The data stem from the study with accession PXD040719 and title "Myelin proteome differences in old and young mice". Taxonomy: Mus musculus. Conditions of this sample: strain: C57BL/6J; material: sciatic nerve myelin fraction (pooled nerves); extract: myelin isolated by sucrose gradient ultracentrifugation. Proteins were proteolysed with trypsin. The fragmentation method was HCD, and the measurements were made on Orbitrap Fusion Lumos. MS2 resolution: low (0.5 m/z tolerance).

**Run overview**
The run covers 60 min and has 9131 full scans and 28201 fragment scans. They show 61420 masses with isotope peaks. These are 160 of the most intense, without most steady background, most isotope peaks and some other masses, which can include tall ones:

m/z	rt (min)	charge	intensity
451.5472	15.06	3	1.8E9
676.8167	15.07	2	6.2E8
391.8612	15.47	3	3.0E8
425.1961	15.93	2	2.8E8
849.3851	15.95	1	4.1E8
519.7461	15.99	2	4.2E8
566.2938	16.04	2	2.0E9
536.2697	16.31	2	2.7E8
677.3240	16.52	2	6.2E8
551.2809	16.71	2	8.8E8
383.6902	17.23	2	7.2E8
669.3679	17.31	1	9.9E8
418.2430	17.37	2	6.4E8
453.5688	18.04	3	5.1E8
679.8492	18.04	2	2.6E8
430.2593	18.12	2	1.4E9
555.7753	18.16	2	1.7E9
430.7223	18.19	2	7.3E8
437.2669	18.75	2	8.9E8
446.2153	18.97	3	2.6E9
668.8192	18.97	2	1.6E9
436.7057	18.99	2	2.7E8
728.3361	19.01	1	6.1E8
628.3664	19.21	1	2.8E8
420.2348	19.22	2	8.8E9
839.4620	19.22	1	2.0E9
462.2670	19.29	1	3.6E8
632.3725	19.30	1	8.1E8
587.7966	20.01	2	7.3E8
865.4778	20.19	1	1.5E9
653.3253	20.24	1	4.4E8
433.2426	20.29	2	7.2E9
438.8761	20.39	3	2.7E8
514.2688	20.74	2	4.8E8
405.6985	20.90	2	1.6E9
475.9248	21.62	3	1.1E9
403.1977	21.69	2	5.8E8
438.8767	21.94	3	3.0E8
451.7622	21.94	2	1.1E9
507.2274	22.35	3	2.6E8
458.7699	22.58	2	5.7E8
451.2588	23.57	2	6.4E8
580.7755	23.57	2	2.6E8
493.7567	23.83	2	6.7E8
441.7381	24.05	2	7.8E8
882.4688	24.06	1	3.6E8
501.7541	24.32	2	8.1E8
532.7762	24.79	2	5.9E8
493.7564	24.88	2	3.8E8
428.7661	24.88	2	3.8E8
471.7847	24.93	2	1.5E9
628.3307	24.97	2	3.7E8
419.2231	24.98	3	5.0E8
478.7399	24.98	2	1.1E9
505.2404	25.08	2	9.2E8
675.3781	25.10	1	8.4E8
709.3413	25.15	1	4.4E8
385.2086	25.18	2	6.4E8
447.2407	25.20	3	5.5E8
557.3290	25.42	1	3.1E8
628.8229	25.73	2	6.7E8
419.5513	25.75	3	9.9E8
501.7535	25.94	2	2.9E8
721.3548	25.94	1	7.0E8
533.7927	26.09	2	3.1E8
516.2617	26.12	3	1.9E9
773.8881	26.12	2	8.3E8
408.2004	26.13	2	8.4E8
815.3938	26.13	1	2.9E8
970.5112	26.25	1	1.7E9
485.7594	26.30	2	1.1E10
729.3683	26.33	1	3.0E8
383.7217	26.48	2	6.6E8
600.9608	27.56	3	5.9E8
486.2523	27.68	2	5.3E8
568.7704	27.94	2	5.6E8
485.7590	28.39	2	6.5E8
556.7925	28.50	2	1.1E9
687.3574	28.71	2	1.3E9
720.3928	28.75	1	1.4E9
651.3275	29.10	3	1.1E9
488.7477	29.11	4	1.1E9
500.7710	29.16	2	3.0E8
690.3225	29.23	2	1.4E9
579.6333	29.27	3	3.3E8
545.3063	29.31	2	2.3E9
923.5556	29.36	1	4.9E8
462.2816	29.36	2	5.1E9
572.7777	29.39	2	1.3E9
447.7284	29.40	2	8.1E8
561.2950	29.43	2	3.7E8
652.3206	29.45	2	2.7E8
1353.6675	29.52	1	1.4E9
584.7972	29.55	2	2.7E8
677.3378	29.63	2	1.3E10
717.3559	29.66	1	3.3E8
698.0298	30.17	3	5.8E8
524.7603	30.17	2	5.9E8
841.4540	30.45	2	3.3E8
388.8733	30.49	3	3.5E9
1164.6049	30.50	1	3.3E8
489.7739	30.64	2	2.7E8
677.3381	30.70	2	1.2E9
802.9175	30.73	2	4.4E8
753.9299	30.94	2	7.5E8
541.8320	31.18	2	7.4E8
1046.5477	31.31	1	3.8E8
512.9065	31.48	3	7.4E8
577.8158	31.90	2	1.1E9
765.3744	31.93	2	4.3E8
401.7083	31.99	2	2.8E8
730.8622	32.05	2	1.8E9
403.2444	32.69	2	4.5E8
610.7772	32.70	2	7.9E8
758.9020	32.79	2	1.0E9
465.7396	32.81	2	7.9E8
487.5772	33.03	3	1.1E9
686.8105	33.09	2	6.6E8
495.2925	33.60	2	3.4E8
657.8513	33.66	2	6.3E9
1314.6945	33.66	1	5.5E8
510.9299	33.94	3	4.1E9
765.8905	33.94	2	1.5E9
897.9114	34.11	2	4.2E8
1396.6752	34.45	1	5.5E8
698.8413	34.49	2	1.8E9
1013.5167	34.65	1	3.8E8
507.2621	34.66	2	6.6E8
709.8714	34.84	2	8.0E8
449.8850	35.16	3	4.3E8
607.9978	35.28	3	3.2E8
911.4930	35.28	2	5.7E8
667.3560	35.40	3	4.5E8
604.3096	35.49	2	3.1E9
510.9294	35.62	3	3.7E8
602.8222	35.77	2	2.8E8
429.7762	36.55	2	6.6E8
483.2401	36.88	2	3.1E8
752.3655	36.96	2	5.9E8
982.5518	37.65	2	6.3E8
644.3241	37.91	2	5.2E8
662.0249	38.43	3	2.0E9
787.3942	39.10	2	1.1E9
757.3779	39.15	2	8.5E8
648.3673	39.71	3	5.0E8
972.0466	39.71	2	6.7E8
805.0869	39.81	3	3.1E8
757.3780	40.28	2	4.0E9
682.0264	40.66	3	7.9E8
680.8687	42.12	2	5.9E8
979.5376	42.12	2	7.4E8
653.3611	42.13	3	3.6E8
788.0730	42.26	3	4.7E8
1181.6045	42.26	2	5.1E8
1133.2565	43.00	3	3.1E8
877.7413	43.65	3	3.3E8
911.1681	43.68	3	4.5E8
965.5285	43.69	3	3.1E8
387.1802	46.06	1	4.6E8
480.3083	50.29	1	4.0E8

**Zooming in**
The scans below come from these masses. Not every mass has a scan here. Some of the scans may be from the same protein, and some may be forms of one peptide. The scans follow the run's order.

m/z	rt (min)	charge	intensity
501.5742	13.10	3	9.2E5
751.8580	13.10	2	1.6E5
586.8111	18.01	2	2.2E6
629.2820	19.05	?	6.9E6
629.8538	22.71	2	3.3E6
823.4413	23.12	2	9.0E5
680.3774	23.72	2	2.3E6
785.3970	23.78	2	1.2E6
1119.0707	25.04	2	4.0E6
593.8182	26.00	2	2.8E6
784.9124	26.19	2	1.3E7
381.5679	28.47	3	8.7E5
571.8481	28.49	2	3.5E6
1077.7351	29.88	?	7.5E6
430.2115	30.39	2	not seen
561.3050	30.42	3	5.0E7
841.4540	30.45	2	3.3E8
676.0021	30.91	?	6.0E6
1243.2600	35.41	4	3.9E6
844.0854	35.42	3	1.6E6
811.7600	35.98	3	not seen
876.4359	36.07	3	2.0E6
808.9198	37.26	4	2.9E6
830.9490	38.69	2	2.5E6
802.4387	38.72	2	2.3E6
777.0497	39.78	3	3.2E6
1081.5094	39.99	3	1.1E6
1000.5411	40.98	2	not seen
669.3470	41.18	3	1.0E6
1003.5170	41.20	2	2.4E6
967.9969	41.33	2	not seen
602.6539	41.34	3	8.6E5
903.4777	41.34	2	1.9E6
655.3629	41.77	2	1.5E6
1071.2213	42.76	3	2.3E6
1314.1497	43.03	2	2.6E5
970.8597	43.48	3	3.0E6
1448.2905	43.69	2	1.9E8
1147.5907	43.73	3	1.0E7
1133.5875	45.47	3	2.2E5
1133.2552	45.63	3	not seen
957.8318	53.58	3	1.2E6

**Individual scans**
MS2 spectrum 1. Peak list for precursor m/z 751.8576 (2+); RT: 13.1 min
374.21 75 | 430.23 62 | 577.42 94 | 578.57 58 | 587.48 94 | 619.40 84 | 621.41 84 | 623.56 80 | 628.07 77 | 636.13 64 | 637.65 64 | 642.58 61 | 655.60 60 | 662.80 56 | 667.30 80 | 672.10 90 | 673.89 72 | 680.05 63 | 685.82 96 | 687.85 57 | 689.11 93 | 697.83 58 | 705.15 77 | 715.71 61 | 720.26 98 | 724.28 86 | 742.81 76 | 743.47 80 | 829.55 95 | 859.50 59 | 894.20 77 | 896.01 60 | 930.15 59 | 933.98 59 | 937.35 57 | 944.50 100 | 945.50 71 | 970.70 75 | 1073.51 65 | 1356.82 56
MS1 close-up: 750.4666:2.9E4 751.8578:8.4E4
Proposed sequence: EAETQDGRVSPGEK
How sure: 90%
Close rivals: none close
Source protein: Periaxin (Prx, O55103)
Assignments: 430.23 is y4; 829.55 is y8; 944.50 is y9; 587.48 is y11 2+; 1073.51 is b10; 1356.82 is b13; 742.81 is parent-H2O 2+; 945.50 is y9 isotope

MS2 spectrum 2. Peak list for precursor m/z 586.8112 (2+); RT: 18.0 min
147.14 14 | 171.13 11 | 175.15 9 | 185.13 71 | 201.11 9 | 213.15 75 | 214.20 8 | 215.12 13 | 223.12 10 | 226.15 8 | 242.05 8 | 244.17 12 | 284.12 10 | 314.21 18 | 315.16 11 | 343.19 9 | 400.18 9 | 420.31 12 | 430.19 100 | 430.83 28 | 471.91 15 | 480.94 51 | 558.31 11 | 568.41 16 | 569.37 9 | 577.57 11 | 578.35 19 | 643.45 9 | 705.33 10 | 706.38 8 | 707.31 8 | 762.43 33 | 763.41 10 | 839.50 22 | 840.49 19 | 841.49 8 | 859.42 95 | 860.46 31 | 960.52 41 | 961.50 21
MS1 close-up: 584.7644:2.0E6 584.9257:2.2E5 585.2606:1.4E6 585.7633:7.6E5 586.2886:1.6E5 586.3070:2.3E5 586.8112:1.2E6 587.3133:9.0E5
Proposed sequence: LVTPGAQETEK
How sure: 99%
Close rivals: none close
Source protein: Periaxin (Prx, O55103)
Assignments: 147.14 is y1; 705.33 is y6; 762.43 is y7; 859.42 is y8; 430.19 is y8 2+; 960.52 is y9; 480.94 is y9 2+; 213.15 is b2; 314.21 is b3; 471.91 is y9-H2O 2+; 185.13 is a2; 763.41 is y7 isotope; 860.46 is y8 isotope; 961.50 is y9 isotope

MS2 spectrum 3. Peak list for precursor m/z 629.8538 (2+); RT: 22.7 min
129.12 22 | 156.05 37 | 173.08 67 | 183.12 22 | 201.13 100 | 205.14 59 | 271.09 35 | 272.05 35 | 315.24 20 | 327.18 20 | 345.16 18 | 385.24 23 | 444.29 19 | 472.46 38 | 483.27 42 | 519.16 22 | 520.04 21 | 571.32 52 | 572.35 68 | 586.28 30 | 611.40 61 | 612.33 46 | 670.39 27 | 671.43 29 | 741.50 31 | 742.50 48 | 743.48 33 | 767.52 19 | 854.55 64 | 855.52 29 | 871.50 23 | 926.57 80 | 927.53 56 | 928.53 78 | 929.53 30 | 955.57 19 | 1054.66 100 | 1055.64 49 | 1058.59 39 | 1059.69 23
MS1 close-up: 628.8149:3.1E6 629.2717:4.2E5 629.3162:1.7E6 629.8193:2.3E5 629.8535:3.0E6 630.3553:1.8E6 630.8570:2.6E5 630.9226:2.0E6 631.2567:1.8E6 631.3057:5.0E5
Proposed sequence: VTSGVKPSGLQVS
How sure: 99%
Close rivals: none close
Source protein: Periaxin (Prx, O55103)
Assignments: 205.14 is y2; 1058.59 is y11; 201.13 is b2; 345.16 is b4; 444.29 is b5; 572.35 is b6; 926.57 is b10; 1054.66 is b11; 315.24 is y3-H2O; 670.39 is y7-NH3; 183.12 is b2-H2O; 327.18 is b4-H2O; 173.08 is a2; 927.53 is b10 isotope; 1055.64 is b11 isotope; 1059.69 is y11 isotope

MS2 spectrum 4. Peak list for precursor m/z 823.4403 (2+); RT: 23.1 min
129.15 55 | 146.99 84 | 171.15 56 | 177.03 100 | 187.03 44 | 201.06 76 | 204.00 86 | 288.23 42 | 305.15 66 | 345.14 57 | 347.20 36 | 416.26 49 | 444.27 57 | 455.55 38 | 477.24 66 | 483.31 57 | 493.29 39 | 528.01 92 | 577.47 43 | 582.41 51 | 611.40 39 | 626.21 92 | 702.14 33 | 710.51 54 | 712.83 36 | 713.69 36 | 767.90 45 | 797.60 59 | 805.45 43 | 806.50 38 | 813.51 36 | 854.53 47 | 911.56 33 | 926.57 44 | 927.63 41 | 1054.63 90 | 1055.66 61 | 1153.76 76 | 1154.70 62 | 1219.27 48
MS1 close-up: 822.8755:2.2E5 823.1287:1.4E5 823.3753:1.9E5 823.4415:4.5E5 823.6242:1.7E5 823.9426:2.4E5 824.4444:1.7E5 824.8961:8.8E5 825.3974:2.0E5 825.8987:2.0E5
Compared with scan 3, this peptide measures about 387.17 Da heavier. Shared peaks include scan 3's b2, b4, b5, b10 and b11.
Proposed sequence: VTSGVKPSGLQVSTTGQ
How sure: 99%
Close rivals: none close
Source protein: Periaxin (Prx, O55103)
Assignments: 146.99 is y1; 204.00 is y2; 305.15 is y3; 493.29 is y5; 201.06 is b2; 288.23 is b3; 345.14 is b4; 444.27 is b5; 813.51 is b9; 926.57 is b10; 1054.63 is b11; 1153.76 is b12; 1055.66 is b11 isotope; 1154.70 is b12 isotope

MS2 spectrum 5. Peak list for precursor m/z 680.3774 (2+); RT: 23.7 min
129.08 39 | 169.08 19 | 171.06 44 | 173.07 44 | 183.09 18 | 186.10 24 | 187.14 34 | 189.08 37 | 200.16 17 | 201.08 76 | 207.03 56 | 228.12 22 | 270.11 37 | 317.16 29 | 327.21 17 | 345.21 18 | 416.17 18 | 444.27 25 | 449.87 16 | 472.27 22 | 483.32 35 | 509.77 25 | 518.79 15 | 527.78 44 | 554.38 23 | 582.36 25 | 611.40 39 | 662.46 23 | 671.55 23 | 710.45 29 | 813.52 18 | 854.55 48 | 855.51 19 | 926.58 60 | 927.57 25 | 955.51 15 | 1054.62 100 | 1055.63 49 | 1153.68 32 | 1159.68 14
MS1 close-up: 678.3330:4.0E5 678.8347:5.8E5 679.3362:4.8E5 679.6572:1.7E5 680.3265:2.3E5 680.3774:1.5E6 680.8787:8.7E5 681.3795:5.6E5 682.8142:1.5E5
Against scan 3, this peptide measures about 101.05 Da heavier. Shared peaks include that scan's b2, b4, b5, b10 and b11. Shifted by that mass: scan 3's y11 to 1159.68 (y12 here).
Proposed sequence: VTSGVKPSGLQVST
How sure: 99%
Close rivals: none close
Source protein: Periaxin (Prx, O55103)
Assignments: 207.03 is y2; 1159.68 is y12; 201.08 is b2; 345.21 is b4; 444.27 is b5; 813.52 is b9; 926.58 is b10; 1054.62 is b11; 1153.68 is b12; 189.08 is y2-H2O; 449.87 is y9-H2O 2+; 183.09 is b2-H2O; 270.11 is b3-H2O; 327.21 is b4-H2O; 554.38 is b6-H2O; 173.07 is a2; 317.16 is a4; 416.17 is a5 or y4-H2O; 527.78 is b11 2+ or y11-H2O 2+; 671.55 is parent-H2O 2+; 927.57 is b10 isotope; 1055.63 is b11 isotope

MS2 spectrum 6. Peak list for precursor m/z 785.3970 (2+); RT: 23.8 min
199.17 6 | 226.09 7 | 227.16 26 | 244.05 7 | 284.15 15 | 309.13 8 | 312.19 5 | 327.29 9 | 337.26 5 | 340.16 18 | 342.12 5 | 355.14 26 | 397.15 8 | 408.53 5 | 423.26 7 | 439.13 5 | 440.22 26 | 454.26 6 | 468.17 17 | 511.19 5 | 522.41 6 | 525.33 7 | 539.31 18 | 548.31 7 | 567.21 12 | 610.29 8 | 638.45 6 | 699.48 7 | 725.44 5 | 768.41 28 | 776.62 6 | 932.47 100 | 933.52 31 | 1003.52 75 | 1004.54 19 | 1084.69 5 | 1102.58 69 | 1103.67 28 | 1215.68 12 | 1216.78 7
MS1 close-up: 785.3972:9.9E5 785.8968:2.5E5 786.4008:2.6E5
Proposed sequence: AGPEIVAPSAEGTAGSR
How sure: 90%
Close rivals: none close
Source protein: Periaxin (Prx, O55103)
Assignments: 548.31 is y6; 932.47 is y10; 1003.52 is y11; 1102.58 is y12; 1215.68 is y13; 226.09 is b3; 355.14 is b4; 468.17 is b5; 567.21 is b6; 638.45 is b7; 1084.69 is y12-H2O; 337.26 is b4-H2O; 327.29 is a4; 440.22 is a5; 539.31 is a6; 610.29 is a7; 776.62 is parent-H2O 2+; 933.52 is y10 isotope; 1103.67 is y12 isotope; 1216.78 is y13 isotope

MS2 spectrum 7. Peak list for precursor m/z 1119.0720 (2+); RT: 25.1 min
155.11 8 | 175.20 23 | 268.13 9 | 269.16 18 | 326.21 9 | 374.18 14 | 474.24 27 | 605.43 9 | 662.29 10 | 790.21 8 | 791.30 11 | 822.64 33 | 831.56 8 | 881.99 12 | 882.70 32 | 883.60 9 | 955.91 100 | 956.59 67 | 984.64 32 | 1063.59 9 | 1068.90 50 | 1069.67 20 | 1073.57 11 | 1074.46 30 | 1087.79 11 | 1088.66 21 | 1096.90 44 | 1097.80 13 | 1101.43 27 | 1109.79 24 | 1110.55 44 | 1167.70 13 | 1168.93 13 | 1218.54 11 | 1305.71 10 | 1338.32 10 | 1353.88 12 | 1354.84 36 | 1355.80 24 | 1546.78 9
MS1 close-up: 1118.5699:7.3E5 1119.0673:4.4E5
Proposed sequence: LPTLGTGSRGEGVEPQGPEAQR as its M+1 isotope
How sure: 90%
Close rivals: none close
Source protein: Periaxin (Prx, O55103)
Assignments: 175.20 is y1; 374.18 is y3; 882.70 is y8; 1110.55 is y10; 1167.70 is y11; 1353.88 is y13; 1354.84 is b14; 1109.79 is parent-H2O 2+; 1355.80 is b14 isotope

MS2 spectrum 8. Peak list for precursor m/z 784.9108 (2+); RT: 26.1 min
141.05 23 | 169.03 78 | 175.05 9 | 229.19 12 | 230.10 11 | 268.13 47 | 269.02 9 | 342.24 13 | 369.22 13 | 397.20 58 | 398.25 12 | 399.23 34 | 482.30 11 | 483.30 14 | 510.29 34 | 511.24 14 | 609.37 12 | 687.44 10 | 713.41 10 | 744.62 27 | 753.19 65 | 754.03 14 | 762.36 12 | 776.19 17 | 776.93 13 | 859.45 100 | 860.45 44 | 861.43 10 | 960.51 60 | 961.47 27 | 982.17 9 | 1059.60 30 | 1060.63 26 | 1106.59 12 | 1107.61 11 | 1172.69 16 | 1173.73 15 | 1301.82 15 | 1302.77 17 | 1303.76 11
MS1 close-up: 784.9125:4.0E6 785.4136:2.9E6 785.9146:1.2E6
Relative to scan 2, the neutral mass is about 396.20 Da heavier. Recurring here: that scan's y7, y8 and y9. Shifted by that mass: that scan's b2 to 609.37 (b6 here).
Proposed sequence: PAVELVTPGAQETEK
How sure: 99%
Close rivals: none close
Source protein: Periaxin (Prx, O55103)
Assignments: 762.36 is y7; 859.45 is y8; 960.51 is y9; 1059.60 is y10; 1172.69 is y11; 1301.82 is y12; 169.03 is b2; 268.13 is b3; 397.20 is b4; 510.29 is b5; 609.37 is b6; 687.44 is y6-H2O; 141.05 is a2; 369.22 is a4; 482.30 is a5; 776.19 is parent-H2O 2+; 398.25 is b4 isotope; 511.24 is b5 isotope; 860.45 is y8 isotope; 961.47 is y9 isotope; 1173.73 is y11 isotope

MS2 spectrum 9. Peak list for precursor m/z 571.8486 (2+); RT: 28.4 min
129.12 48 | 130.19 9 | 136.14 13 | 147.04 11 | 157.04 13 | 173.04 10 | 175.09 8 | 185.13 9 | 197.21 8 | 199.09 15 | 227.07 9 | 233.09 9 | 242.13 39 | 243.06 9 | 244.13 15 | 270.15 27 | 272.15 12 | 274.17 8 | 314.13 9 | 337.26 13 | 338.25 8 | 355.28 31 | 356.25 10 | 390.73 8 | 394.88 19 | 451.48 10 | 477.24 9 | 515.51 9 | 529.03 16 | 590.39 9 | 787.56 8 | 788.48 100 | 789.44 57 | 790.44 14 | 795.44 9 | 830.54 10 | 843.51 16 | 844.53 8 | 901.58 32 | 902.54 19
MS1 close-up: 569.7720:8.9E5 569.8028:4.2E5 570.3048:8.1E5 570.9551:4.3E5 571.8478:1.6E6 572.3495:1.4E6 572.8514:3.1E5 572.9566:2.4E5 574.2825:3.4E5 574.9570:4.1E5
Proposed sequence: LKLPTLGTGSR
How sure: 99%
Close rivals: none close
Source protein: Periaxin (Prx, O55103)
Assignments: 175.09 is y1; 477.24 is y5; 590.39 is y6; 788.48 is y8; 394.88 is y8 2+; 901.58 is y9; 451.48 is y9 2+; 515.51 is y10 2+; 242.13 is b2; 355.28 is b3; 157.04 is y1-H2O; 244.13 is y2-H2O; 337.26 is b3-H2O; 356.25 is b3 isotope; 789.44 is y8 isotope; 902.54 is y9 isotope

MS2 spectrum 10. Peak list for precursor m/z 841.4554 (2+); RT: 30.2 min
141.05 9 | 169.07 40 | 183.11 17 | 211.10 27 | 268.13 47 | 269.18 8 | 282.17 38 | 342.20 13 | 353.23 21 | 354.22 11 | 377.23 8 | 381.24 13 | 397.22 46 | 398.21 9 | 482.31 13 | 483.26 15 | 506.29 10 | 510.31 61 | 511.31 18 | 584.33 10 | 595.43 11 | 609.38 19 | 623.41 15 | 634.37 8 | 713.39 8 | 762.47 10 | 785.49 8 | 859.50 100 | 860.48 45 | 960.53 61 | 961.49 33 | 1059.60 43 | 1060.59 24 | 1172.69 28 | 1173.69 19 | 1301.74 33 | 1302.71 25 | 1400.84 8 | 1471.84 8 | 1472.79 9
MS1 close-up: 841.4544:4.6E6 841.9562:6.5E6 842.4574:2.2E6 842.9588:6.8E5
Against scan 8, the neutral mass is about 113.09 Da heavier. Recurring here: scan 8's y7, y8, y9, y10, y11 and y12. Moved by the same mass: that scan's b2 to 282.17 (b3 here), b3 to 381.24 (b4 here), b4 to 510.31 (b5 here), b5 to 623.41 (b6 here).
Proposed sequence: IPAVELVTPGAQETEK
How sure: 99%
Close rivals: none close
Source protein: Periaxin (Prx, O55103)
Assignments: 377.23 is y3; 506.29 is y4; 634.37 is y5; 762.47 is y7; 859.50 is y8; 960.53 is y9; 1059.60 is y10; 1172.69 is y11; 1301.74 is y12; 1400.84 is y13; 1471.84 is y14; 211.10 is b2; 282.17 is b3; 381.24 is b4; 510.31 is b5; 623.41 is b6; 183.11 is a2; 353.23 is a4; 482.31 is a5; 595.43 is a6; 511.31 is b5 isotope; 860.48 is y8 isotope; 961.49 is y9 isotope; 1060.59 is y10 isotope; 1173.69 is y11 isotope; 1302.71 is y12 isotope; 1472.79 is y14 isotope

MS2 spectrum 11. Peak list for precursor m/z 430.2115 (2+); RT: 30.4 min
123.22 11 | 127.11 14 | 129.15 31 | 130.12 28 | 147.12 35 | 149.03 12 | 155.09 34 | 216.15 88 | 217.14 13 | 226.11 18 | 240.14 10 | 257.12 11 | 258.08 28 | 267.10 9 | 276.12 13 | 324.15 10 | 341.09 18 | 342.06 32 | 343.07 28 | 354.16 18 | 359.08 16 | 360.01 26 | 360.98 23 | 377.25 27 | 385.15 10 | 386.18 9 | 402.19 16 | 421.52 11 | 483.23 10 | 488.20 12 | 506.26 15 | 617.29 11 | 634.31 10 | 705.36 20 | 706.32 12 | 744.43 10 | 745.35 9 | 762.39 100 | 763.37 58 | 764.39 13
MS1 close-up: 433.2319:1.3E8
Compared with scan 2, this peptide measures about 313.20 Da lighter. Recurring here: scan 2's y1, y6 and y7.
Proposed sequence: PGAQETEK
How sure: 99%
Close rivals: none close
Source protein: Periaxin (Prx, O55103)
Assignments: 147.12 is y1; 276.12 is y2; 377.25 is y3; 506.26 is y4; 634.31 is y5; 705.36 is y6; 762.39 is y7; 155.09 is b2; 226.11 is b3; 354.16 is b4; 483.23 is b5; 129.15 is y1-H2O; 488.20 is y4-H2O; 617.29 is y5-NH3; 127.11 is a2; 763.37 is y7 isotope

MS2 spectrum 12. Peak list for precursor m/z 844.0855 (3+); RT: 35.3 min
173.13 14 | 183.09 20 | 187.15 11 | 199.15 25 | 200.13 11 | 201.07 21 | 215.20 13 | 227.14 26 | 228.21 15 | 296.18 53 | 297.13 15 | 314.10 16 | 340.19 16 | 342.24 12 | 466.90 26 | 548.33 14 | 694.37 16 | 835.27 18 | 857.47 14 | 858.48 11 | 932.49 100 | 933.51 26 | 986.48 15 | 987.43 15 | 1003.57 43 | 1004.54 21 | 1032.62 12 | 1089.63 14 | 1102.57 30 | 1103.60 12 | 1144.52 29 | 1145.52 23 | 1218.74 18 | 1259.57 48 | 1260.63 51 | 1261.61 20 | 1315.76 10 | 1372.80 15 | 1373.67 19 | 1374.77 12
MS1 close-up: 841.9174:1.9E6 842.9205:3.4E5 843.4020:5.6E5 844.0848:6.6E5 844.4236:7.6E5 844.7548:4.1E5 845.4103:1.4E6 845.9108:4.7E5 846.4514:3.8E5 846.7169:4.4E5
Against scan 6, this peptide measures about 960.46 Da heavier. Shared peaks include scan 6's y6, y10, y11 and y12. Moved by the same mass: that scan's b4 to 1315.76 (b13 here).
Proposed sequence: QVELASFGEAGPEIVAPSAEGTAGSR
How sure: 90%
Close rivals: none close
Source protein: Periaxin (Prx, O55103)
Assignments: 548.33 is y6; 932.49 is y10; 466.90 is y10 2+; 1003.57 is y11; 1102.57 is y12; 1032.62 is b10; 1089.63 is b11; 1315.76 is b13; 340.19 is b3-NH3; 986.48 is y11-NH3 or y21-H2O 2+; 1103.60 is y12 isotope

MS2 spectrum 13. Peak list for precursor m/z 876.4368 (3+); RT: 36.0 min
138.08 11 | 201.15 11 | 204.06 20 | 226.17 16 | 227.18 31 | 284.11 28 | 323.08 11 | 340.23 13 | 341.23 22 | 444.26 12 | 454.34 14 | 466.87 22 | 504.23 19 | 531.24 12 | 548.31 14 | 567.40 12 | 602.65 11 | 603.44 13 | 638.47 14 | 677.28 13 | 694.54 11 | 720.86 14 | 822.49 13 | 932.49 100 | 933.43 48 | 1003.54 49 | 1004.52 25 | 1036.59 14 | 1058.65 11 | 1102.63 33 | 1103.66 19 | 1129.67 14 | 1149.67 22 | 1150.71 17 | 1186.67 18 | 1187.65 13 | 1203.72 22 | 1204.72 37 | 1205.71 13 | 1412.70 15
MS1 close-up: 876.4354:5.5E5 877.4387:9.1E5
Compared with scan 12, the neutral mass is about 97.05 Da heavier. Shared peaks include scan 12's y6, y10, y10 2+, y11 and y12. Moved by the same mass: scan 12's b10 to 1129.67 (b11 here), b11 to 1186.67 (b12 here), b13 to 1412.70 (b14 here).
Proposed sequence: PQVELASFGEAGPEIVAPSAEGTAGSR
How sure: 99%
Close rivals: none close
Source protein: Periaxin (Prx, O55103)
Assignments: 548.31 is y6; 677.28 is y7; 932.49 is y10; 466.87 is y10 2+; 1003.54 is y11; 1102.63 is y12; 226.17 is b2; 454.34 is b4; 567.40 is b5; 638.47 is b6; 1058.65 is b10; 1129.67 is b11; 1186.67 is b12; 1412.70 is b14; 531.24 is y6-NH3; 933.43 is y10 isotope; 1004.52 is y11 isotope; 1103.66 is y12 isotope; 1187.65 is b12 isotope

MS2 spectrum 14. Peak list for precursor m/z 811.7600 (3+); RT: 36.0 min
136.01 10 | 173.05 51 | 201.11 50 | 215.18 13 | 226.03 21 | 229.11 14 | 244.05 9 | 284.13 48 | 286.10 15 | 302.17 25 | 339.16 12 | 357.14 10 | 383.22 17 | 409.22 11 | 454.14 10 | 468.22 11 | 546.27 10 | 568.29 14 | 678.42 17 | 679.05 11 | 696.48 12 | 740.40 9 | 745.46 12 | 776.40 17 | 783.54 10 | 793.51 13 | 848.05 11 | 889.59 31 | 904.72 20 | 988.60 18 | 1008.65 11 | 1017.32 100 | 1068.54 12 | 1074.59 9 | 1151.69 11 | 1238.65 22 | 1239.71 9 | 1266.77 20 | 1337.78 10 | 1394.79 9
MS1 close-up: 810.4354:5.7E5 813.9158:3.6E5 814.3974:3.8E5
Proposed sequence: TVTVPQLELDVGLGHEAQAGEAAK
How sure: 99%
Close rivals: none close
Source protein: Periaxin (Prx, O55103)
Assignments: 546.27 is y6; 745.46 is y8; 1068.54 is y11; 1238.65 is y13; 1337.78 is y14; 783.54 is y16 2+; 848.05 is y17 2+; 904.72 is y18 2+; 1017.32 is y20 2+; 678.42 is y20 3+; 201.11 is b2; 302.17 is b3; 284.13 is b3-H2O; 383.22 is b4-H2O; 173.05 is a2; 1239.71 is y13 isotope

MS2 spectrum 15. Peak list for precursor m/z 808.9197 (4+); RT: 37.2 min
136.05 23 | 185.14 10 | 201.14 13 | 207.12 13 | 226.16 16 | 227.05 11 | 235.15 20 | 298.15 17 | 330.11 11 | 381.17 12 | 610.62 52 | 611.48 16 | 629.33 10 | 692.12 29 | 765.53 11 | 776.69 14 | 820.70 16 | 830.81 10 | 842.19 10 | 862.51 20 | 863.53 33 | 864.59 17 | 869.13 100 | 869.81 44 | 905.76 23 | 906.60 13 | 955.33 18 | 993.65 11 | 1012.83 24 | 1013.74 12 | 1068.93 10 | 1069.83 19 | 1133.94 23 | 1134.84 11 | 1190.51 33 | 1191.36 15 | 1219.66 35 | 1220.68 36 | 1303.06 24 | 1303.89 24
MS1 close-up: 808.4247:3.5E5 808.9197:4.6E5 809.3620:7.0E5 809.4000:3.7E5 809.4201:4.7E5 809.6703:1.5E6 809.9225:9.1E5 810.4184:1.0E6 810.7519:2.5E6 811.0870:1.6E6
Proposed sequence: MPTVTVPQLELDVGLGHEAQAGEAAKSEGGIK
How sure: 90%
Close rivals: none close
Source protein: Periaxin (Prx, O55103)
Assignments: 820.70 is y17 2+; 905.76 is y19 2+; 955.33 is y20 2+; 1012.83 is y21 2+; 1068.93 is y22 2+; 1133.94 is y23 2+; 1190.51 is y24 2+; 1303.06 is y26 2+; 869.13 is y26 3+; 330.11 is b3; 629.33 is b6; 201.14 is a2

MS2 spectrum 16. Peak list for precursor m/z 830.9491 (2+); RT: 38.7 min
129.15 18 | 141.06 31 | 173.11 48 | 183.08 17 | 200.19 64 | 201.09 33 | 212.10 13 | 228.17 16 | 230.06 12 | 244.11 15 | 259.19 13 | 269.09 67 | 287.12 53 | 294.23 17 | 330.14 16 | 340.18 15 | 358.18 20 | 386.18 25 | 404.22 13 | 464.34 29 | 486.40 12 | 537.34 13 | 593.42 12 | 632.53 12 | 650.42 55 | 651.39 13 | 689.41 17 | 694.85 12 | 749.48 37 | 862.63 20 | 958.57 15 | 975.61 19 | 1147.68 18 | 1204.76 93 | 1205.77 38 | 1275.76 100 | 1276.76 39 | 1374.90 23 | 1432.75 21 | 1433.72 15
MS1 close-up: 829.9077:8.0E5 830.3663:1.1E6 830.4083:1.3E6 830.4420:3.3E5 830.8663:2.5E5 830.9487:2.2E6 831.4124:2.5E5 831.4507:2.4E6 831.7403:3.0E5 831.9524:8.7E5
Proposed sequence: GTQVAGGDLLVGEGIFK
How sure: 99%
Close rivals: none close
Source protein: Periaxin (Prx, O55103)
Assignments: 294.23 is y2; 464.34 is y4; 593.42 is y5; 650.42 is y6; 749.48 is y7; 862.63 is y8; 975.61 is y9; 1147.68 is y11; 1204.76 is y12; 1275.76 is y13; 1374.90 is y14; 287.12 is b3; 386.18 is b4; 129.15 is y1-H2O; 958.57 is y9-NH3; 141.06 is b2-H2O; 269.09 is b3-H2O; 259.19 is a3; 358.18 is a4; 486.40 is a6; 651.39 is y6 isotope; 1205.77 is y12 isotope; 1276.76 is y13 isotope

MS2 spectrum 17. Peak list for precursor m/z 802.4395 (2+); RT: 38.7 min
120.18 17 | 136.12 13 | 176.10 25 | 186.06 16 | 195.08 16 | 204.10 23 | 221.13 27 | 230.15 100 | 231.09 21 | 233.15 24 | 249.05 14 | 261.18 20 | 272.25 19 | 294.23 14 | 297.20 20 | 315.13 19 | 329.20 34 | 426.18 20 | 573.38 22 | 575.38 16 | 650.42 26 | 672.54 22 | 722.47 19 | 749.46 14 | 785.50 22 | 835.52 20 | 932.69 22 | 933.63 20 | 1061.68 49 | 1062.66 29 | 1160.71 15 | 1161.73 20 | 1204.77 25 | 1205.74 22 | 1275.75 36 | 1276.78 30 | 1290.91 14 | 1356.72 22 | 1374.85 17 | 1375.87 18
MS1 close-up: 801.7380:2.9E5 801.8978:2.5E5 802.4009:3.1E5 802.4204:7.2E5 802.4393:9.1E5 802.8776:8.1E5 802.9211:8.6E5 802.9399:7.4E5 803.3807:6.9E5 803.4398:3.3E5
Compared with scan 16, the neutral mass is about 57.02 Da lighter. The peaks in common include that scan's y2, y6, y7, y12, y13 and y14. Shifted by that mass: that scan's b3 to 230.15 (b2 here), b4 to 329.20 (b3 here).
Proposed sequence: TQVAGGDLLVGEGIFK
How sure: 90%
Close rivals: none close
Source protein: Periaxin (Prx, O55103)
Assignments: 294.23 is y2; 650.42 is y6; 749.46 is y7; 1204.77 is y12; 1275.75 is y13; 1374.85 is y14; 230.15 is b2; 329.20 is b3; 575.38 is y5-H2O; 1356.72 is y14-H2O; 120.18 is Imm-F; 1205.74 is y12 isotope; 1276.78 is y13 isotope; 1375.87 is y14 isotope

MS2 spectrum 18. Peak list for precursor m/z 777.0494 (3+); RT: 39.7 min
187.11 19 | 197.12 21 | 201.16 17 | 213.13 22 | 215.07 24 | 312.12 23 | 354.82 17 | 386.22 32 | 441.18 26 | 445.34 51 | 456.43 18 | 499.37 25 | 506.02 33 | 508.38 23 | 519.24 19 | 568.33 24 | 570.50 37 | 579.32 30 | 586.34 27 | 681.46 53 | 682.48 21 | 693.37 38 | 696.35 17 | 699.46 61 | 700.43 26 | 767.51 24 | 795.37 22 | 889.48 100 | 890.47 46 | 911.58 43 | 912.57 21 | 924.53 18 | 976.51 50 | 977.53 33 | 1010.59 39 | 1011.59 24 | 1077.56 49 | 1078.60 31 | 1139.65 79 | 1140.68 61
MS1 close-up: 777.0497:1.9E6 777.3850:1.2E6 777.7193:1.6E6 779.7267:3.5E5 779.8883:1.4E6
Proposed sequence: TFHLSLPDVELTSPVSSHAEY
How sure: 99%
Close rivals: none close
Source protein: Periaxin (Prx, O55103)
Assignments: 519.24 is y4; 693.37 is y6; 889.48 is y8; 445.34 is y8 2+; 976.51 is y9; 1077.56 is y10; 767.51 is y14 2+; 386.22 is b3; 499.37 is b4; 586.34 is b5; 699.46 is b6; 911.58 is b8; 456.43 is b8 2+; 1010.59 is b9; 506.02 is b9 2+; 1139.65 is b10; 570.50 is b10 2+; 568.33 is b5-H2O; 681.46 is b6-H2O; 682.48 is b6-H2O isotope; 700.43 is b6 isotope; 890.47 is y8 isotope; 912.57 is b8 isotope; 977.53 is y9 isotope; 1011.59 is b9 isotope; 1078.60 is y10 isotope; 1140.68 is b10 isotope

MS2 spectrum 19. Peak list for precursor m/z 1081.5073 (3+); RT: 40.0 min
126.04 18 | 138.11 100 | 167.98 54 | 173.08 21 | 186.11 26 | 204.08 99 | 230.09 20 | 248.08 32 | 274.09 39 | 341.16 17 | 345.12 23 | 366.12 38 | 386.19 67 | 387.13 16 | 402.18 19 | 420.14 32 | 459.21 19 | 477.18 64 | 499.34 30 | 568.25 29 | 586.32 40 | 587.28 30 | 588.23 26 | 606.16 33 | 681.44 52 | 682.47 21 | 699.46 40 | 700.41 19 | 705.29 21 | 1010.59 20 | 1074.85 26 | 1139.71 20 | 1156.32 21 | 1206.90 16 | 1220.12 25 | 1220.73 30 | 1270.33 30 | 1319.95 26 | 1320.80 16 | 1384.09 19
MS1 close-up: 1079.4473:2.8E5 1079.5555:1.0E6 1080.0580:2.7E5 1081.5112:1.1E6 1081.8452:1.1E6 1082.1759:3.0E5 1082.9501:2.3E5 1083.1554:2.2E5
Against scan 18, the neutral mass is about 913.37 Da heavier. Recurring here: that scan's b3, b4, b5, b6, b9 and b10.
Proposed sequence: TFHLSLPDVELTSPVSSHAEYQVVEGDGDGG
How sure: 90%
Close rivals: none close
Source protein: Periaxin (Prx, O55103)
Assignments: 248.08 is y3; 420.14 is y5; 477.18 is y6; 606.16 is y7; 705.29 is y8; 386.19 is b3; 499.34 is b4; 586.32 is b5; 699.46 is b6; 1010.59 is b9; 1139.71 is b10; 1074.85 is b20 2+; 1156.32 is b21 2+; 1220.12 is b22 2+; 1384.09 is b25 2+; 230.09 is y3-H2O; 402.18 is y5-H2O; 459.21 is y6-H2O; 568.25 is b5-H2O; 681.44 is b6-H2O; 341.16 is b6-H2O 2+; 387.13 is b3 isotope; 682.47 is b6-H2O isotope; 700.41 is b6 isotope

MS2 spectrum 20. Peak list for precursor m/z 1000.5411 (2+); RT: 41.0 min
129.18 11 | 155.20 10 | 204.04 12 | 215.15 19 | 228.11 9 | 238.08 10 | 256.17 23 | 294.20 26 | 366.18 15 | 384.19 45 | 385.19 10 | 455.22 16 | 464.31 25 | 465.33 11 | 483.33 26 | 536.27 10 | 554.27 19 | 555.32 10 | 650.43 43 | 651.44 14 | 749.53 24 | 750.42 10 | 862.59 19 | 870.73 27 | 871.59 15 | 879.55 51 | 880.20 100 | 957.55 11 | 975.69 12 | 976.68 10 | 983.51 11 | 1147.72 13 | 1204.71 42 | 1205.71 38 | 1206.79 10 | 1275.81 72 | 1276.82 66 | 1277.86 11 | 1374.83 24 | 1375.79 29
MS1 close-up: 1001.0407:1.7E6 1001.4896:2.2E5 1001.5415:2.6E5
Relative to scan 16, the neutral mass is about 339.18 Da heavier. The peaks in common include that scan's y6, y7, y8, y9, y11, y12, y13 and y14.
Proposed sequence: ELPGTQVAGGDLLVGEGIFK
How sure: 99%
Close rivals: none close
Source protein: Periaxin (Prx, O55103)
Assignments: 294.20 is y2; 464.31 is y4; 650.43 is y6; 749.53 is y7; 862.59 is y8; 975.69 is y9; 1147.72 is y11; 1204.71 is y12; 1275.81 is y13; 1374.83 is y14; 879.55 is y18 2+; 129.18 is y1-H2O; 957.55 is y9-H2O; 870.73 is y18-H2O 2+; 215.15 is a2; 651.44 is y6 isotope; 750.42 is y7 isotope; 1205.71 is y12 isotope; 1276.82 is y13 isotope

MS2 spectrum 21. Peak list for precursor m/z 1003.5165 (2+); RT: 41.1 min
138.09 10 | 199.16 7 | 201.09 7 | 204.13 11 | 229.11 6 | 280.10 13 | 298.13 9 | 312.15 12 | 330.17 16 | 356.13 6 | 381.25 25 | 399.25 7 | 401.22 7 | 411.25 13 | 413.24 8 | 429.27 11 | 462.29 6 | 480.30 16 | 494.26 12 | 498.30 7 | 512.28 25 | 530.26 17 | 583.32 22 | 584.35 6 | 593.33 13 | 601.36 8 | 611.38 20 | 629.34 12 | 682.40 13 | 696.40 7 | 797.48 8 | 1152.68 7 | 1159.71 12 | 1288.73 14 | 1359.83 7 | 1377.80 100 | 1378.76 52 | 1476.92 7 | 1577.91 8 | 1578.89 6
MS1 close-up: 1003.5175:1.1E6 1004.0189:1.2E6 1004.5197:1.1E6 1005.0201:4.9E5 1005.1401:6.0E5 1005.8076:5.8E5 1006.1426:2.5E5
Proposed sequence: MPTVTVPQLELDVGLGHEA
How sure: 99%
Close rivals: none close
Source protein: Periaxin (Prx, O55103)
Assignments: 356.13 is y3; 413.24 is y4; 583.32 is y6; 682.40 is y7; 797.48 is y8; 1152.68 is y11; 1377.80 is y13; 1476.92 is y14; 1577.91 is y15; 229.11 is b2; 330.17 is b3; 429.27 is b4; 530.26 is b5; 629.34 is b6; 1359.83 is y13-H2O; 312.15 is b3-H2O; 411.25 is b4-H2O; 512.28 is b5-H2O; 611.38 is b6-H2O; 401.22 is a4; 601.36 is a6; 584.35 is y6 isotope; 1378.76 is y13 isotope; 1578.89 is y15 isotope

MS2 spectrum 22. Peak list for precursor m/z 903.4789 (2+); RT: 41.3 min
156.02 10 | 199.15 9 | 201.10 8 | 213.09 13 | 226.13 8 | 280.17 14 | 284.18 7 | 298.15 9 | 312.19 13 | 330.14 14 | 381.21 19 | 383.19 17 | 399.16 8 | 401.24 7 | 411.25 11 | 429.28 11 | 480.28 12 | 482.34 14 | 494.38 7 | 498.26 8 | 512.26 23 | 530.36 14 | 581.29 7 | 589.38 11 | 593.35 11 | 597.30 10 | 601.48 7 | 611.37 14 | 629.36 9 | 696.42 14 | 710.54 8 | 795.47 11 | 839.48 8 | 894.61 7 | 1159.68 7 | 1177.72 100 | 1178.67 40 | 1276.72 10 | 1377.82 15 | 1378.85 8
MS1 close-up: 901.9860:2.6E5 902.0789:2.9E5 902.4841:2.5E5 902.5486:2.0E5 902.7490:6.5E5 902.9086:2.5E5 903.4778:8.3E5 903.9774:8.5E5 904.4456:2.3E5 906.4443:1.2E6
Compared with scan 21, this peptide measures about 200.08 Da lighter. The peaks in common include scan 21's b3, b4, b5 and b6. Shifted by that mass: scan 21's y3 to 156.02 (y1 here), y4 to 213.09 (y2 here), y6 to 383.19 (y4 here), y7 to 482.34 (y5 here), y8 to 597.30 (y6 here).
Proposed sequence: MPTVTVPQLELDVGLGH
How sure: 99%
Close rivals: none close
Source protein: Periaxin (Prx, O55103)
Assignments: 156.02 is y1; 213.09 is y2; 383.19 is y4; 482.34 is y5; 597.30 is y6; 710.54 is y7; 839.48 is y8; 1177.72 is y11; 589.38 is y11 2+; 1276.72 is y12; 1377.82 is y13; 330.14 is b3; 429.28 is b4; 530.36 is b5; 629.36 is b6; 1159.68 is y11-H2O; 312.19 is b3-H2O; 411.25 is b4-H2O; 512.26 is b5-H2O; 611.37 is b6-H2O; 201.10 is a2; 401.24 is a4; 601.48 is a6; 894.61 is parent-H2O 2+; 1178.67 is y11 isotope; 1378.85 is y13 isotope

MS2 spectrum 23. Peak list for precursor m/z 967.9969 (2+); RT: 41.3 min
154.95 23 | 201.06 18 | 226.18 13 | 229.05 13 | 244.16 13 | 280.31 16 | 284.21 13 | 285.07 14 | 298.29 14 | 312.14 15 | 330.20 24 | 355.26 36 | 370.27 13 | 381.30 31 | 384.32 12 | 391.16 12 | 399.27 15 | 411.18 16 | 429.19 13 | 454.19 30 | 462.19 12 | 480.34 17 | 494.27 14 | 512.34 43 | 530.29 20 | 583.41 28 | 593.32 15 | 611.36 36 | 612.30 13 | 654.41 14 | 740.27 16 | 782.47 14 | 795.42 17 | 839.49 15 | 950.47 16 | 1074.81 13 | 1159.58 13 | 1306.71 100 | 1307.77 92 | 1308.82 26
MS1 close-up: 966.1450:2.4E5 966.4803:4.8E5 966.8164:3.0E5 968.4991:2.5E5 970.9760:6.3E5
Against scan 21, this peptide measures about 71.04 Da lighter. The peaks in common include scan 21's b2, b3, b4 and b5. Shifted by that mass: scan 21's y3 to 285.07 (y2 here), y7 to 611.36 (y6 here), y13 to 1306.71 (y12 here).
Proposed sequence: MPTVTVPQLELDVGLGHE
How sure: 99%
Close rivals: none close
Source protein: Periaxin (Prx, O55103)
Assignments: 285.07 is y2; 611.36 is y6; 839.49 is y8; 1306.71 is y12; 229.05 is b2; 330.20 is b3; 429.19 is b4; 530.29 is b5; 494.27 is y5-H2O; 593.32 is y6-H2O; 312.14 is b3-H2O; 411.18 is b4-H2O; 201.06 is a2; 512.34 is y5 or b5-H2O; 950.47 is y9-H2O or b9-NH3; 612.30 is y6 isotope; 1307.77 is y12 isotope

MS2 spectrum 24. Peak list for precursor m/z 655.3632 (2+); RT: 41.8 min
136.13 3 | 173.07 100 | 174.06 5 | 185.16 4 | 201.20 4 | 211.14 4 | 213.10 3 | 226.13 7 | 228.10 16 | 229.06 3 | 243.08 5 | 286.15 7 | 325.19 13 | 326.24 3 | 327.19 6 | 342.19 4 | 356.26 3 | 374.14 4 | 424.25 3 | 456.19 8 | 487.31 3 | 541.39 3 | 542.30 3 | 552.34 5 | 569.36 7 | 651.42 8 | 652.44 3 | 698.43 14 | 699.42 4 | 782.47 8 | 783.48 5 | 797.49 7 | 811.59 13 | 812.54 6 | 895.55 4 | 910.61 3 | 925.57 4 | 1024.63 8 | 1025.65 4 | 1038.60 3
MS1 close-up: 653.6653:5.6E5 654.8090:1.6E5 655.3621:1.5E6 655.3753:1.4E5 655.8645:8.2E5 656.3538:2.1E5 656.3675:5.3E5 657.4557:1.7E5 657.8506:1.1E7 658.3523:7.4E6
Proposed sequence: VQVPQVMLELPG
How sure: 99%
Close rivals: none close
Source protein: Periaxin (Prx, O55103)
Assignments: 173.07 is y2; 286.15 is y3; 228.10 is b2; 327.19 is b3; 424.25 is b4; 552.34 is b5; 651.42 is b6; 782.47 is b7; 895.55 is b8; 1024.63 is b9; 211.14 is b2-NH3; 652.44 is b6 isotope; 1025.65 is b9 isotope

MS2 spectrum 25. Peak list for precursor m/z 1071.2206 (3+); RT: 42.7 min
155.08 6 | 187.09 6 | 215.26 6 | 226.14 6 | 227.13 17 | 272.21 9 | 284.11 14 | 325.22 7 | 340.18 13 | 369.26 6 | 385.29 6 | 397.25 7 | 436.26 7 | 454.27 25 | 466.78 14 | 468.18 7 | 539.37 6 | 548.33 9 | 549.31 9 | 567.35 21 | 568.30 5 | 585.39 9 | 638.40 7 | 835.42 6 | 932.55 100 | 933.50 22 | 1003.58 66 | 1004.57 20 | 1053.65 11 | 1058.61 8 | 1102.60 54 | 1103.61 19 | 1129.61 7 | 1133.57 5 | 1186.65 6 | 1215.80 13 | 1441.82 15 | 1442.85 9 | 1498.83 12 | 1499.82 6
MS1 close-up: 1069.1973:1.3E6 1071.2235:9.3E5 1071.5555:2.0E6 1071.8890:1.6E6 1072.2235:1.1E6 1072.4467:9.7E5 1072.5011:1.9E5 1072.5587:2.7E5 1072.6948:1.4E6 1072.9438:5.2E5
Relative to scan 13, the neutral mass is about 584.35 Da heavier. Recurring here: that scan's y6, y10, y10 2+, y11 and y12.
Proposed sequence: TLGISLPQVELASFGEAGPEIVAPSAEGTAGSR
How sure: 90%
Close rivals: none close
Source protein: Periaxin (Prx, O55103)
Assignments: 548.33 is y6; 835.42 is y9; 932.55 is y10; 466.78 is y10 2+; 1003.58 is y11; 1102.60 is y12; 1215.80 is y13; 1441.82 is y15; 1498.83 is y16; 215.26 is b2; 272.21 is b3; 385.29 is b4; 585.39 is b6; 454.27 is b5-H2O; 567.35 is b6-H2O; 568.30 is b6-H2O isotope; 933.50 is y10 isotope; 1004.57 is y11 isotope; 1103.61 is y12 isotope; 1442.85 is y15 isotope; 1499.82 is y16 isotope

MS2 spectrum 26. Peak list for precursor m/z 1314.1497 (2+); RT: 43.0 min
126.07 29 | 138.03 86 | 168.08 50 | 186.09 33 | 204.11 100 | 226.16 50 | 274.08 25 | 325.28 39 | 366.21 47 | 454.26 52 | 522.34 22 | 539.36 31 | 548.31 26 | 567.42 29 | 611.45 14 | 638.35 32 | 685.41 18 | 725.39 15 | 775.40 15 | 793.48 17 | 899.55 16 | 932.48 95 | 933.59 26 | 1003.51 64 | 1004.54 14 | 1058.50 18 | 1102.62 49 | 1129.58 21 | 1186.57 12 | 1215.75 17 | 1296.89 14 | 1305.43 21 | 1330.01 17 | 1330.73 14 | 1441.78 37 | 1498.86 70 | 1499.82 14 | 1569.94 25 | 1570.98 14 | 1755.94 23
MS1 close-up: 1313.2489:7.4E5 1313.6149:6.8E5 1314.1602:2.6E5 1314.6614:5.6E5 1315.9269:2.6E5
Same neutral mass as scan 13, in a different charge state, but 7 min later. The peaks in common include scan 13's b6, b10, b11, b12, y6, y10, y11 and y12.
Proposed sequence: PQVELASFGEAGPEIVAPSAEGTAGSR
How sure: 99%
Close rivals: none close
Source protein: Periaxin (Prx, O55103)
Assignments: 548.31 is y6; 932.48 is y10; 1003.51 is y11; 1102.62 is y12; 1215.75 is y13; 1441.78 is y15; 1498.86 is y16; 1569.94 is y17; 1755.94 is y19; 226.16 is b2; 325.28 is b3; 454.26 is b4; 567.42 is b5; 638.35 is b6; 725.39 is b7; 1058.50 is b10; 1129.58 is b11; 1186.57 is b12; 539.36 is a5; 1305.43 is parent-H2O 2+; 933.59 is y10 isotope; 1004.54 is y11 isotope; 1499.82 is y16 isotope; 1570.98 is y17 isotope

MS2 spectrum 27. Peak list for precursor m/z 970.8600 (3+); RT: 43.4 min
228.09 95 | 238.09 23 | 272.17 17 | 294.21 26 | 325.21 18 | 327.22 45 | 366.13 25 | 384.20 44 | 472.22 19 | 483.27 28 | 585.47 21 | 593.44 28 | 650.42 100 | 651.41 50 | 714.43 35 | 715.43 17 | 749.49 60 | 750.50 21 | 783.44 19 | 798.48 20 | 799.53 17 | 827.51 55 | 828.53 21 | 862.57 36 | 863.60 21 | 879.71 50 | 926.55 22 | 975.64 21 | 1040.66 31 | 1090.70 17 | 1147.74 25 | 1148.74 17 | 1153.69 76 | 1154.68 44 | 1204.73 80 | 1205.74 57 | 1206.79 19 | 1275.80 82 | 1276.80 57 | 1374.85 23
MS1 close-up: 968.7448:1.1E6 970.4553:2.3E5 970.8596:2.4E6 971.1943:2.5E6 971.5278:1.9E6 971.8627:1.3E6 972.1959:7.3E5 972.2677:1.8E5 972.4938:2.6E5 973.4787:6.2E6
Compared with scan 20, this peptide measures about 910.49 Da heavier. Recurring here: that scan's y7, y8, y9, y11, y12, y13, y14 and y18 2+.
Proposed sequence: VQVPQVM(ox)LELPGTQVAGGDLLVGEGIFK
How sure: 99%
Close rivals: none close
Source protein: Periaxin (Prx, O55103)
Assignments: 294.21 is y2; 593.44 is y5; 650.42 is y6; 749.49 is y7; 862.57 is y8; 975.64 is y9; 1090.70 is y10; 1147.74 is y11; 1204.73 is y12; 1275.80 is y13; 1374.85 is y14; 879.71 is y18 2+; 228.09 is b2; 327.22 is b3; 798.48 is b7; 1040.66 is b9; 1153.69 is b10; 750.50 is y7 isotope; 863.60 is y8 isotope; 1148.74 is y11 isotope; 1154.68 is b10 isotope; 1205.74 is y12 isotope; 1276.80 is y13 isotope

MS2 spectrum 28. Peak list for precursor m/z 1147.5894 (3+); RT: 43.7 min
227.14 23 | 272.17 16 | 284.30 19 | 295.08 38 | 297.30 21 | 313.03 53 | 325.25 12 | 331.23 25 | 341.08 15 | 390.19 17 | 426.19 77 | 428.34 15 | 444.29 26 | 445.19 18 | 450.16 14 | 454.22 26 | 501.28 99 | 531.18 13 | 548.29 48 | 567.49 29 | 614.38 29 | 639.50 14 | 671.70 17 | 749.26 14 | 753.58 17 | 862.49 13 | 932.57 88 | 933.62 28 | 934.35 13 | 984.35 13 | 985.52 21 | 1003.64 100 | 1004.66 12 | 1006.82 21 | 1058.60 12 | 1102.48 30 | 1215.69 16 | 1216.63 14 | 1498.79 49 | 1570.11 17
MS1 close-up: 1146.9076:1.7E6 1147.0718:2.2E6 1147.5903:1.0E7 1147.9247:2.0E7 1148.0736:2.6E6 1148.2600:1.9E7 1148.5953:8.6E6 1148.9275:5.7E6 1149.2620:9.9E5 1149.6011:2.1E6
Proposed sequence: (carb)-VSTLGISLPQVELASFGEAGPEIVAPSAEGTAGSR
How sure: 40%
Close rivals: something unlisted, probability 60%
Source protein: Periaxin (Prx, O55103), if the peptide is right
Assignments: 390.19 is y4; 548.29 is y6; 932.57 is y10; 1003.64 is y11; 1102.48 is y12; 1215.69 is y13; 1498.79 is y16; 331.23 is b3; 444.29 is b4; 501.28 is b5; 614.38 is b6; 985.52 is y11-H2O; 426.19 is b4-H2O; 933.62 is y10 isotope; 1004.66 is y11 isotope; 1216.63 is y13 isotope

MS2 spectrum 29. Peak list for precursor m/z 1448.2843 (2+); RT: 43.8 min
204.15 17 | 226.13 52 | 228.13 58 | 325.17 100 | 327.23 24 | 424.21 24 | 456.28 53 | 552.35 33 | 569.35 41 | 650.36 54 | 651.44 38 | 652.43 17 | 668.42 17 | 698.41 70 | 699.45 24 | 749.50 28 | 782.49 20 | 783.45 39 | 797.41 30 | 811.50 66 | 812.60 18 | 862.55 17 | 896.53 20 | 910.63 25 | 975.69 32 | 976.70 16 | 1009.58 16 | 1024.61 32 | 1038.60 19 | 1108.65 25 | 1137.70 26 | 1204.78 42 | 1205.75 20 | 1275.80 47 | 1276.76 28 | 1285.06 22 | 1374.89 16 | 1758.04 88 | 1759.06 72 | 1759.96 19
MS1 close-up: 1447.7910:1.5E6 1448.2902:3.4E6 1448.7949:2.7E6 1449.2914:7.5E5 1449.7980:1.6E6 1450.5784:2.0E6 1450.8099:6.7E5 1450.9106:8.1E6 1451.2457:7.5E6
Proposed sequence: VQVPQVMLELPGTQVAGGDLLVGEGIFK as its M+1 isotope
How sure: 50%
Close rivals: VQVPQVMLELPGTQ(deam)VAGGDLLVGEGIFK, probability 35%; something unlisted, probability 15%
Source protein: Periaxin (Prx, O55103)
Assignments under the best match: 650.36 is y6; 749.50 is y7; 862.55 is y8; 975.69 is y9; 1204.78 is y12; 1275.80 is y13; 1758.04 is y18; 1285.06 is y25 2+; 228.13 is b2; 327.23 is b3; 424.21 is b4; 552.35 is b5; 782.49 is b7; 1024.61 is b9; 1137.70 is b10; 1374.89 is y14 or b13-H2O; 976.70 is y9 isotope; 1205.75 is y12 isotope; 1276.76 is y13 isotope; 1759.06 is y18 isotope

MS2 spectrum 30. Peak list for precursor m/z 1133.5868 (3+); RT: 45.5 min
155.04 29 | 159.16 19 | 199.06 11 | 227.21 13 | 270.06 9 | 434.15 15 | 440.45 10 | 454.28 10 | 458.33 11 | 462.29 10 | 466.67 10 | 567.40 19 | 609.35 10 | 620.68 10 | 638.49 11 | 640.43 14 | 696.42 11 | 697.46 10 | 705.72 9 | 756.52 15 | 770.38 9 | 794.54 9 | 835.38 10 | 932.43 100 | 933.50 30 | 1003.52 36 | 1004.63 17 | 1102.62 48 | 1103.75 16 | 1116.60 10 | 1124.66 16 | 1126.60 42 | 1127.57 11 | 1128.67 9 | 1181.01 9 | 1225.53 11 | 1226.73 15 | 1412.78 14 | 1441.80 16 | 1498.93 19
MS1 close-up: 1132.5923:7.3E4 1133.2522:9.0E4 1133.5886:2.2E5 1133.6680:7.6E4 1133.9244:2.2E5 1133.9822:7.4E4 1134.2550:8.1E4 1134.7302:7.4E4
Proposed sequence: VSTLGISLPQVELASFGEAGPEIVAPSAEGTAGSR as its M+1 isotope
How sure: 55%
Close rivals: something unlisted, probability 45%
Source protein: Periaxin (Prx, O55103), if the peptide is right
Assignments: 835.38 is y9; 932.43 is y10; 1003.52 is y11; 1102.62 is y12; 1441.80 is y15; 1498.93 is y16; 458.33 is b5; 640.43 is b7-H2O; 159.16 is a2; 933.50 is y10 isotope; 1004.63 is y11 isotope; 1103.75 is y12 isotope

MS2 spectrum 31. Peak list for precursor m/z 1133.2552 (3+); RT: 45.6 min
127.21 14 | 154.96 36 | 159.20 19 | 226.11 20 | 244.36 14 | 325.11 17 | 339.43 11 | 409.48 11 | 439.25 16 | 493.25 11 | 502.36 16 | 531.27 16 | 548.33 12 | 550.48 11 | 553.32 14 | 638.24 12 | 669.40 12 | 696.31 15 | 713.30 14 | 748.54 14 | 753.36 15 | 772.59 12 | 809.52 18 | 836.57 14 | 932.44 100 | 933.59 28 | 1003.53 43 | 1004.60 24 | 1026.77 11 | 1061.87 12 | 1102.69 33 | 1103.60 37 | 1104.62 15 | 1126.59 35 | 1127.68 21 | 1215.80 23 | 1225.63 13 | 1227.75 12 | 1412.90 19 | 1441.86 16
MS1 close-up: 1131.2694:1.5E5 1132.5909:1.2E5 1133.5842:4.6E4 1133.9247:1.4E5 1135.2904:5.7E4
Against scan 25, this peptide measures about 186.10 Da heavier. Shared peaks include scan 25's y6, y10, y11, y12, y13 and y15.
Proposed sequence: VSTLGISLPQVELASFGEAGPEIVAPSAEGTAGSR
How sure: 60%
Close rivals: something unlisted, probability 40%
Source protein: Periaxin (Prx, O55103), if the peptide is right
Assignments: 548.33 is y6; 339.43 is y7 2+; 748.54 is y8; 932.44 is y10; 1003.53 is y11; 502.36 is y11 2+; 1102.69 is y12; 1215.80 is y13; 1441.86 is y15; 531.27 is y6-NH3; 553.32 is b6-H2O; 159.20 is a2; 933.59 is y10 isotope; 1004.60 is y11 isotope

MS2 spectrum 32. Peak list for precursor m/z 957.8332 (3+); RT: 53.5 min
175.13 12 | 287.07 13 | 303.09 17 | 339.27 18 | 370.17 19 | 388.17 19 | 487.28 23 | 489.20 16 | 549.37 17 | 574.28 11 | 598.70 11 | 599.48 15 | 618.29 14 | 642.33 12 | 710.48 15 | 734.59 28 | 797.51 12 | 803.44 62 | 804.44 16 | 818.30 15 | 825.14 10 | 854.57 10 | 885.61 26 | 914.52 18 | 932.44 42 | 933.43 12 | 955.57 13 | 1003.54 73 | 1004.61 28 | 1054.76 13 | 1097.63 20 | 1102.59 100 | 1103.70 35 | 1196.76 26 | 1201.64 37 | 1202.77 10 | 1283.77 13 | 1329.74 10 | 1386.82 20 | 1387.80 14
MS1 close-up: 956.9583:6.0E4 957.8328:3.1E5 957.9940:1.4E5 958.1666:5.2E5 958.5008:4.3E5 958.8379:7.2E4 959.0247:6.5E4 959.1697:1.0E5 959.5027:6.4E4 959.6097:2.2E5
Proposed sequence: (carb)-VTSGVKPSGLQVSTTGQVVAEGQESVQR
How sure: 60%
Close rivals: something unlisted, probability 40%
Source protein: Periaxin (Prx, O55103), if the peptide is right
Assignments: 175.13 is y1; 489.20 is y4; 618.29 is y5; 803.44 is y7; 932.44 is y8; 1003.54 is y9; 1102.59 is y10; 1201.64 is y11; 1329.74 is y12; 1386.82 is y13; 388.17 is b4; 487.28 is b5; 1097.63 is b11; 549.37 is b11 2+; 1196.76 is b12; 1283.77 is b13; 642.33 is b13 2+; 885.61 is b18 2+; 914.52 is y8-H2O; 370.17 is b4-H2O; 734.59 is b15-H2O 2+; 1054.76 is b22-H2O 2+; 303.09 is y2 or a3; 804.44 is y7 isotope; 933.43 is y8 isotope; 1004.61 is y9 isotope; 1103.70 is y10 isotope; 1202.77 is y11 isotope; 1387.80 is y13 isotope

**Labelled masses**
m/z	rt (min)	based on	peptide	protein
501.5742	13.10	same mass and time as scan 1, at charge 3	EAETQDGRVSPGEK	Prx
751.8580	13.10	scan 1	EAETQDGRVSPGEK	Prx
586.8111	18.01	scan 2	LVTPGAQETEK	Prx
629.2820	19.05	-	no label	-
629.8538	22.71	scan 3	VTSGVKPSGLQVS	Prx
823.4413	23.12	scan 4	VTSGVKPSGLQVSTTGQ	Prx
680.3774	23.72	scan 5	VTSGVKPSGLQVST	Prx
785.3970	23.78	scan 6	AGPEIVAPSAEGTAGSR	Prx
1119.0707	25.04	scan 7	LPTLGTGSRGEGVEPQGPEAQR as its M+1 isotope	Prx
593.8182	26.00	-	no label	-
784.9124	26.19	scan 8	PAVELVTPGAQETEK	Prx
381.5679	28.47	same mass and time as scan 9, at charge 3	LKLPTLGTGSR	Prx
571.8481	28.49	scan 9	LKLPTLGTGSR	Prx
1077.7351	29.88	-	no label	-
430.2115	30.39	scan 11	PGAQETEK	Prx
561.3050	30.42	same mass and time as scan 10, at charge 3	IPAVELVTPGAQETEK	Prx
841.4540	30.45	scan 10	IPAVELVTPGAQETEK	Prx
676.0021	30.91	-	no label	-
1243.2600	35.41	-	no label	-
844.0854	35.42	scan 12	QVELASFGEAGPEIVAPSAEGTAGSR	Prx
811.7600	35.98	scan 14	TVTVPQLELDVGLGHEAQAGEAAK	Prx
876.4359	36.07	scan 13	PQVELASFGEAGPEIVAPSAEGTAGSR	Prx
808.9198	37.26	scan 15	MPTVTVPQLELDVGLGHEAQAGEAAKSEGGIK	Prx
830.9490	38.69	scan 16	GTQVAGGDLLVGEGIFK	Prx
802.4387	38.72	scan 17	TQVAGGDLLVGEGIFK	Prx
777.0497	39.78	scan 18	TFHLSLPDVELTSPVSSHAEY	Prx
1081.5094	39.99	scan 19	TFHLSLPDVELTSPVSSHAEYQVVEGDGDGG	Prx
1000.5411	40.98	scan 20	ELPGTQVAGGDLLVGEGIFK	Prx
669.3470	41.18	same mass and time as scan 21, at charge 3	MPTVTVPQLELDVGLGHEA	Prx
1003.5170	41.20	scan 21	MPTVTVPQLELDVGLGHEA	Prx
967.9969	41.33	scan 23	MPTVTVPQLELDVGLGHE	Prx
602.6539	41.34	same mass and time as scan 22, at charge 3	MPTVTVPQLELDVGLGH	Prx
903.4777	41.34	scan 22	MPTVTVPQLELDVGLGH	Prx
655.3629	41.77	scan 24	VQVPQVMLELPG	Prx
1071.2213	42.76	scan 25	TLGISLPQVELASFGEAGPEIVAPSAEGTAGSR	Prx
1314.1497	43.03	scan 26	PQVELASFGEAGPEIVAPSAEGTAGSR	Prx
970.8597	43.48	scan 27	VQVPQVM(ox)LELPGTQVAGGDLLVGEGIFK	Prx
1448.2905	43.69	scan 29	VQVPQVMLELPGTQVAGGDLLVGEGIFK as its M+1 isotope (uncertain)	Prx
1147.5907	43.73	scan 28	(carb)-VSTLGISLPQVELASFGEAGPEIVAPSAEGTAGSR (only a guess)	Prx, if the peptide is right
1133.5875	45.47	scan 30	VSTLGISLPQVELASFGEAGPEIVAPSAEGTAGSR as its M+1 isotope (uncertain)	Prx, if the peptide is right
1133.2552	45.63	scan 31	VSTLGISLPQVELASFGEAGPEIVAPSAEGTAGSR (uncertain)	Prx, if the peptide is right
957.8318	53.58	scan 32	(carb)-VTSGVKPSGLQVSTTGQVVAEGQESVQR (uncertain)	Prx, if the peptide is right

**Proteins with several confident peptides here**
- Scans 1, 2, 3, 4, 5, 6, 7, 8, 9, 10, 11, 12, 13, 14, 15, 16, 17, 18, 19, 20, 21, 22, 23, 24, 25, 26, 27 and 29: 26 peptides of Periaxin (Prx, O55103). These scans cover residues 1019-1032, 1042-1074 and 1088-1235 of its 1391 residues. Scans 28, 30, 31 and 32 may belong here too.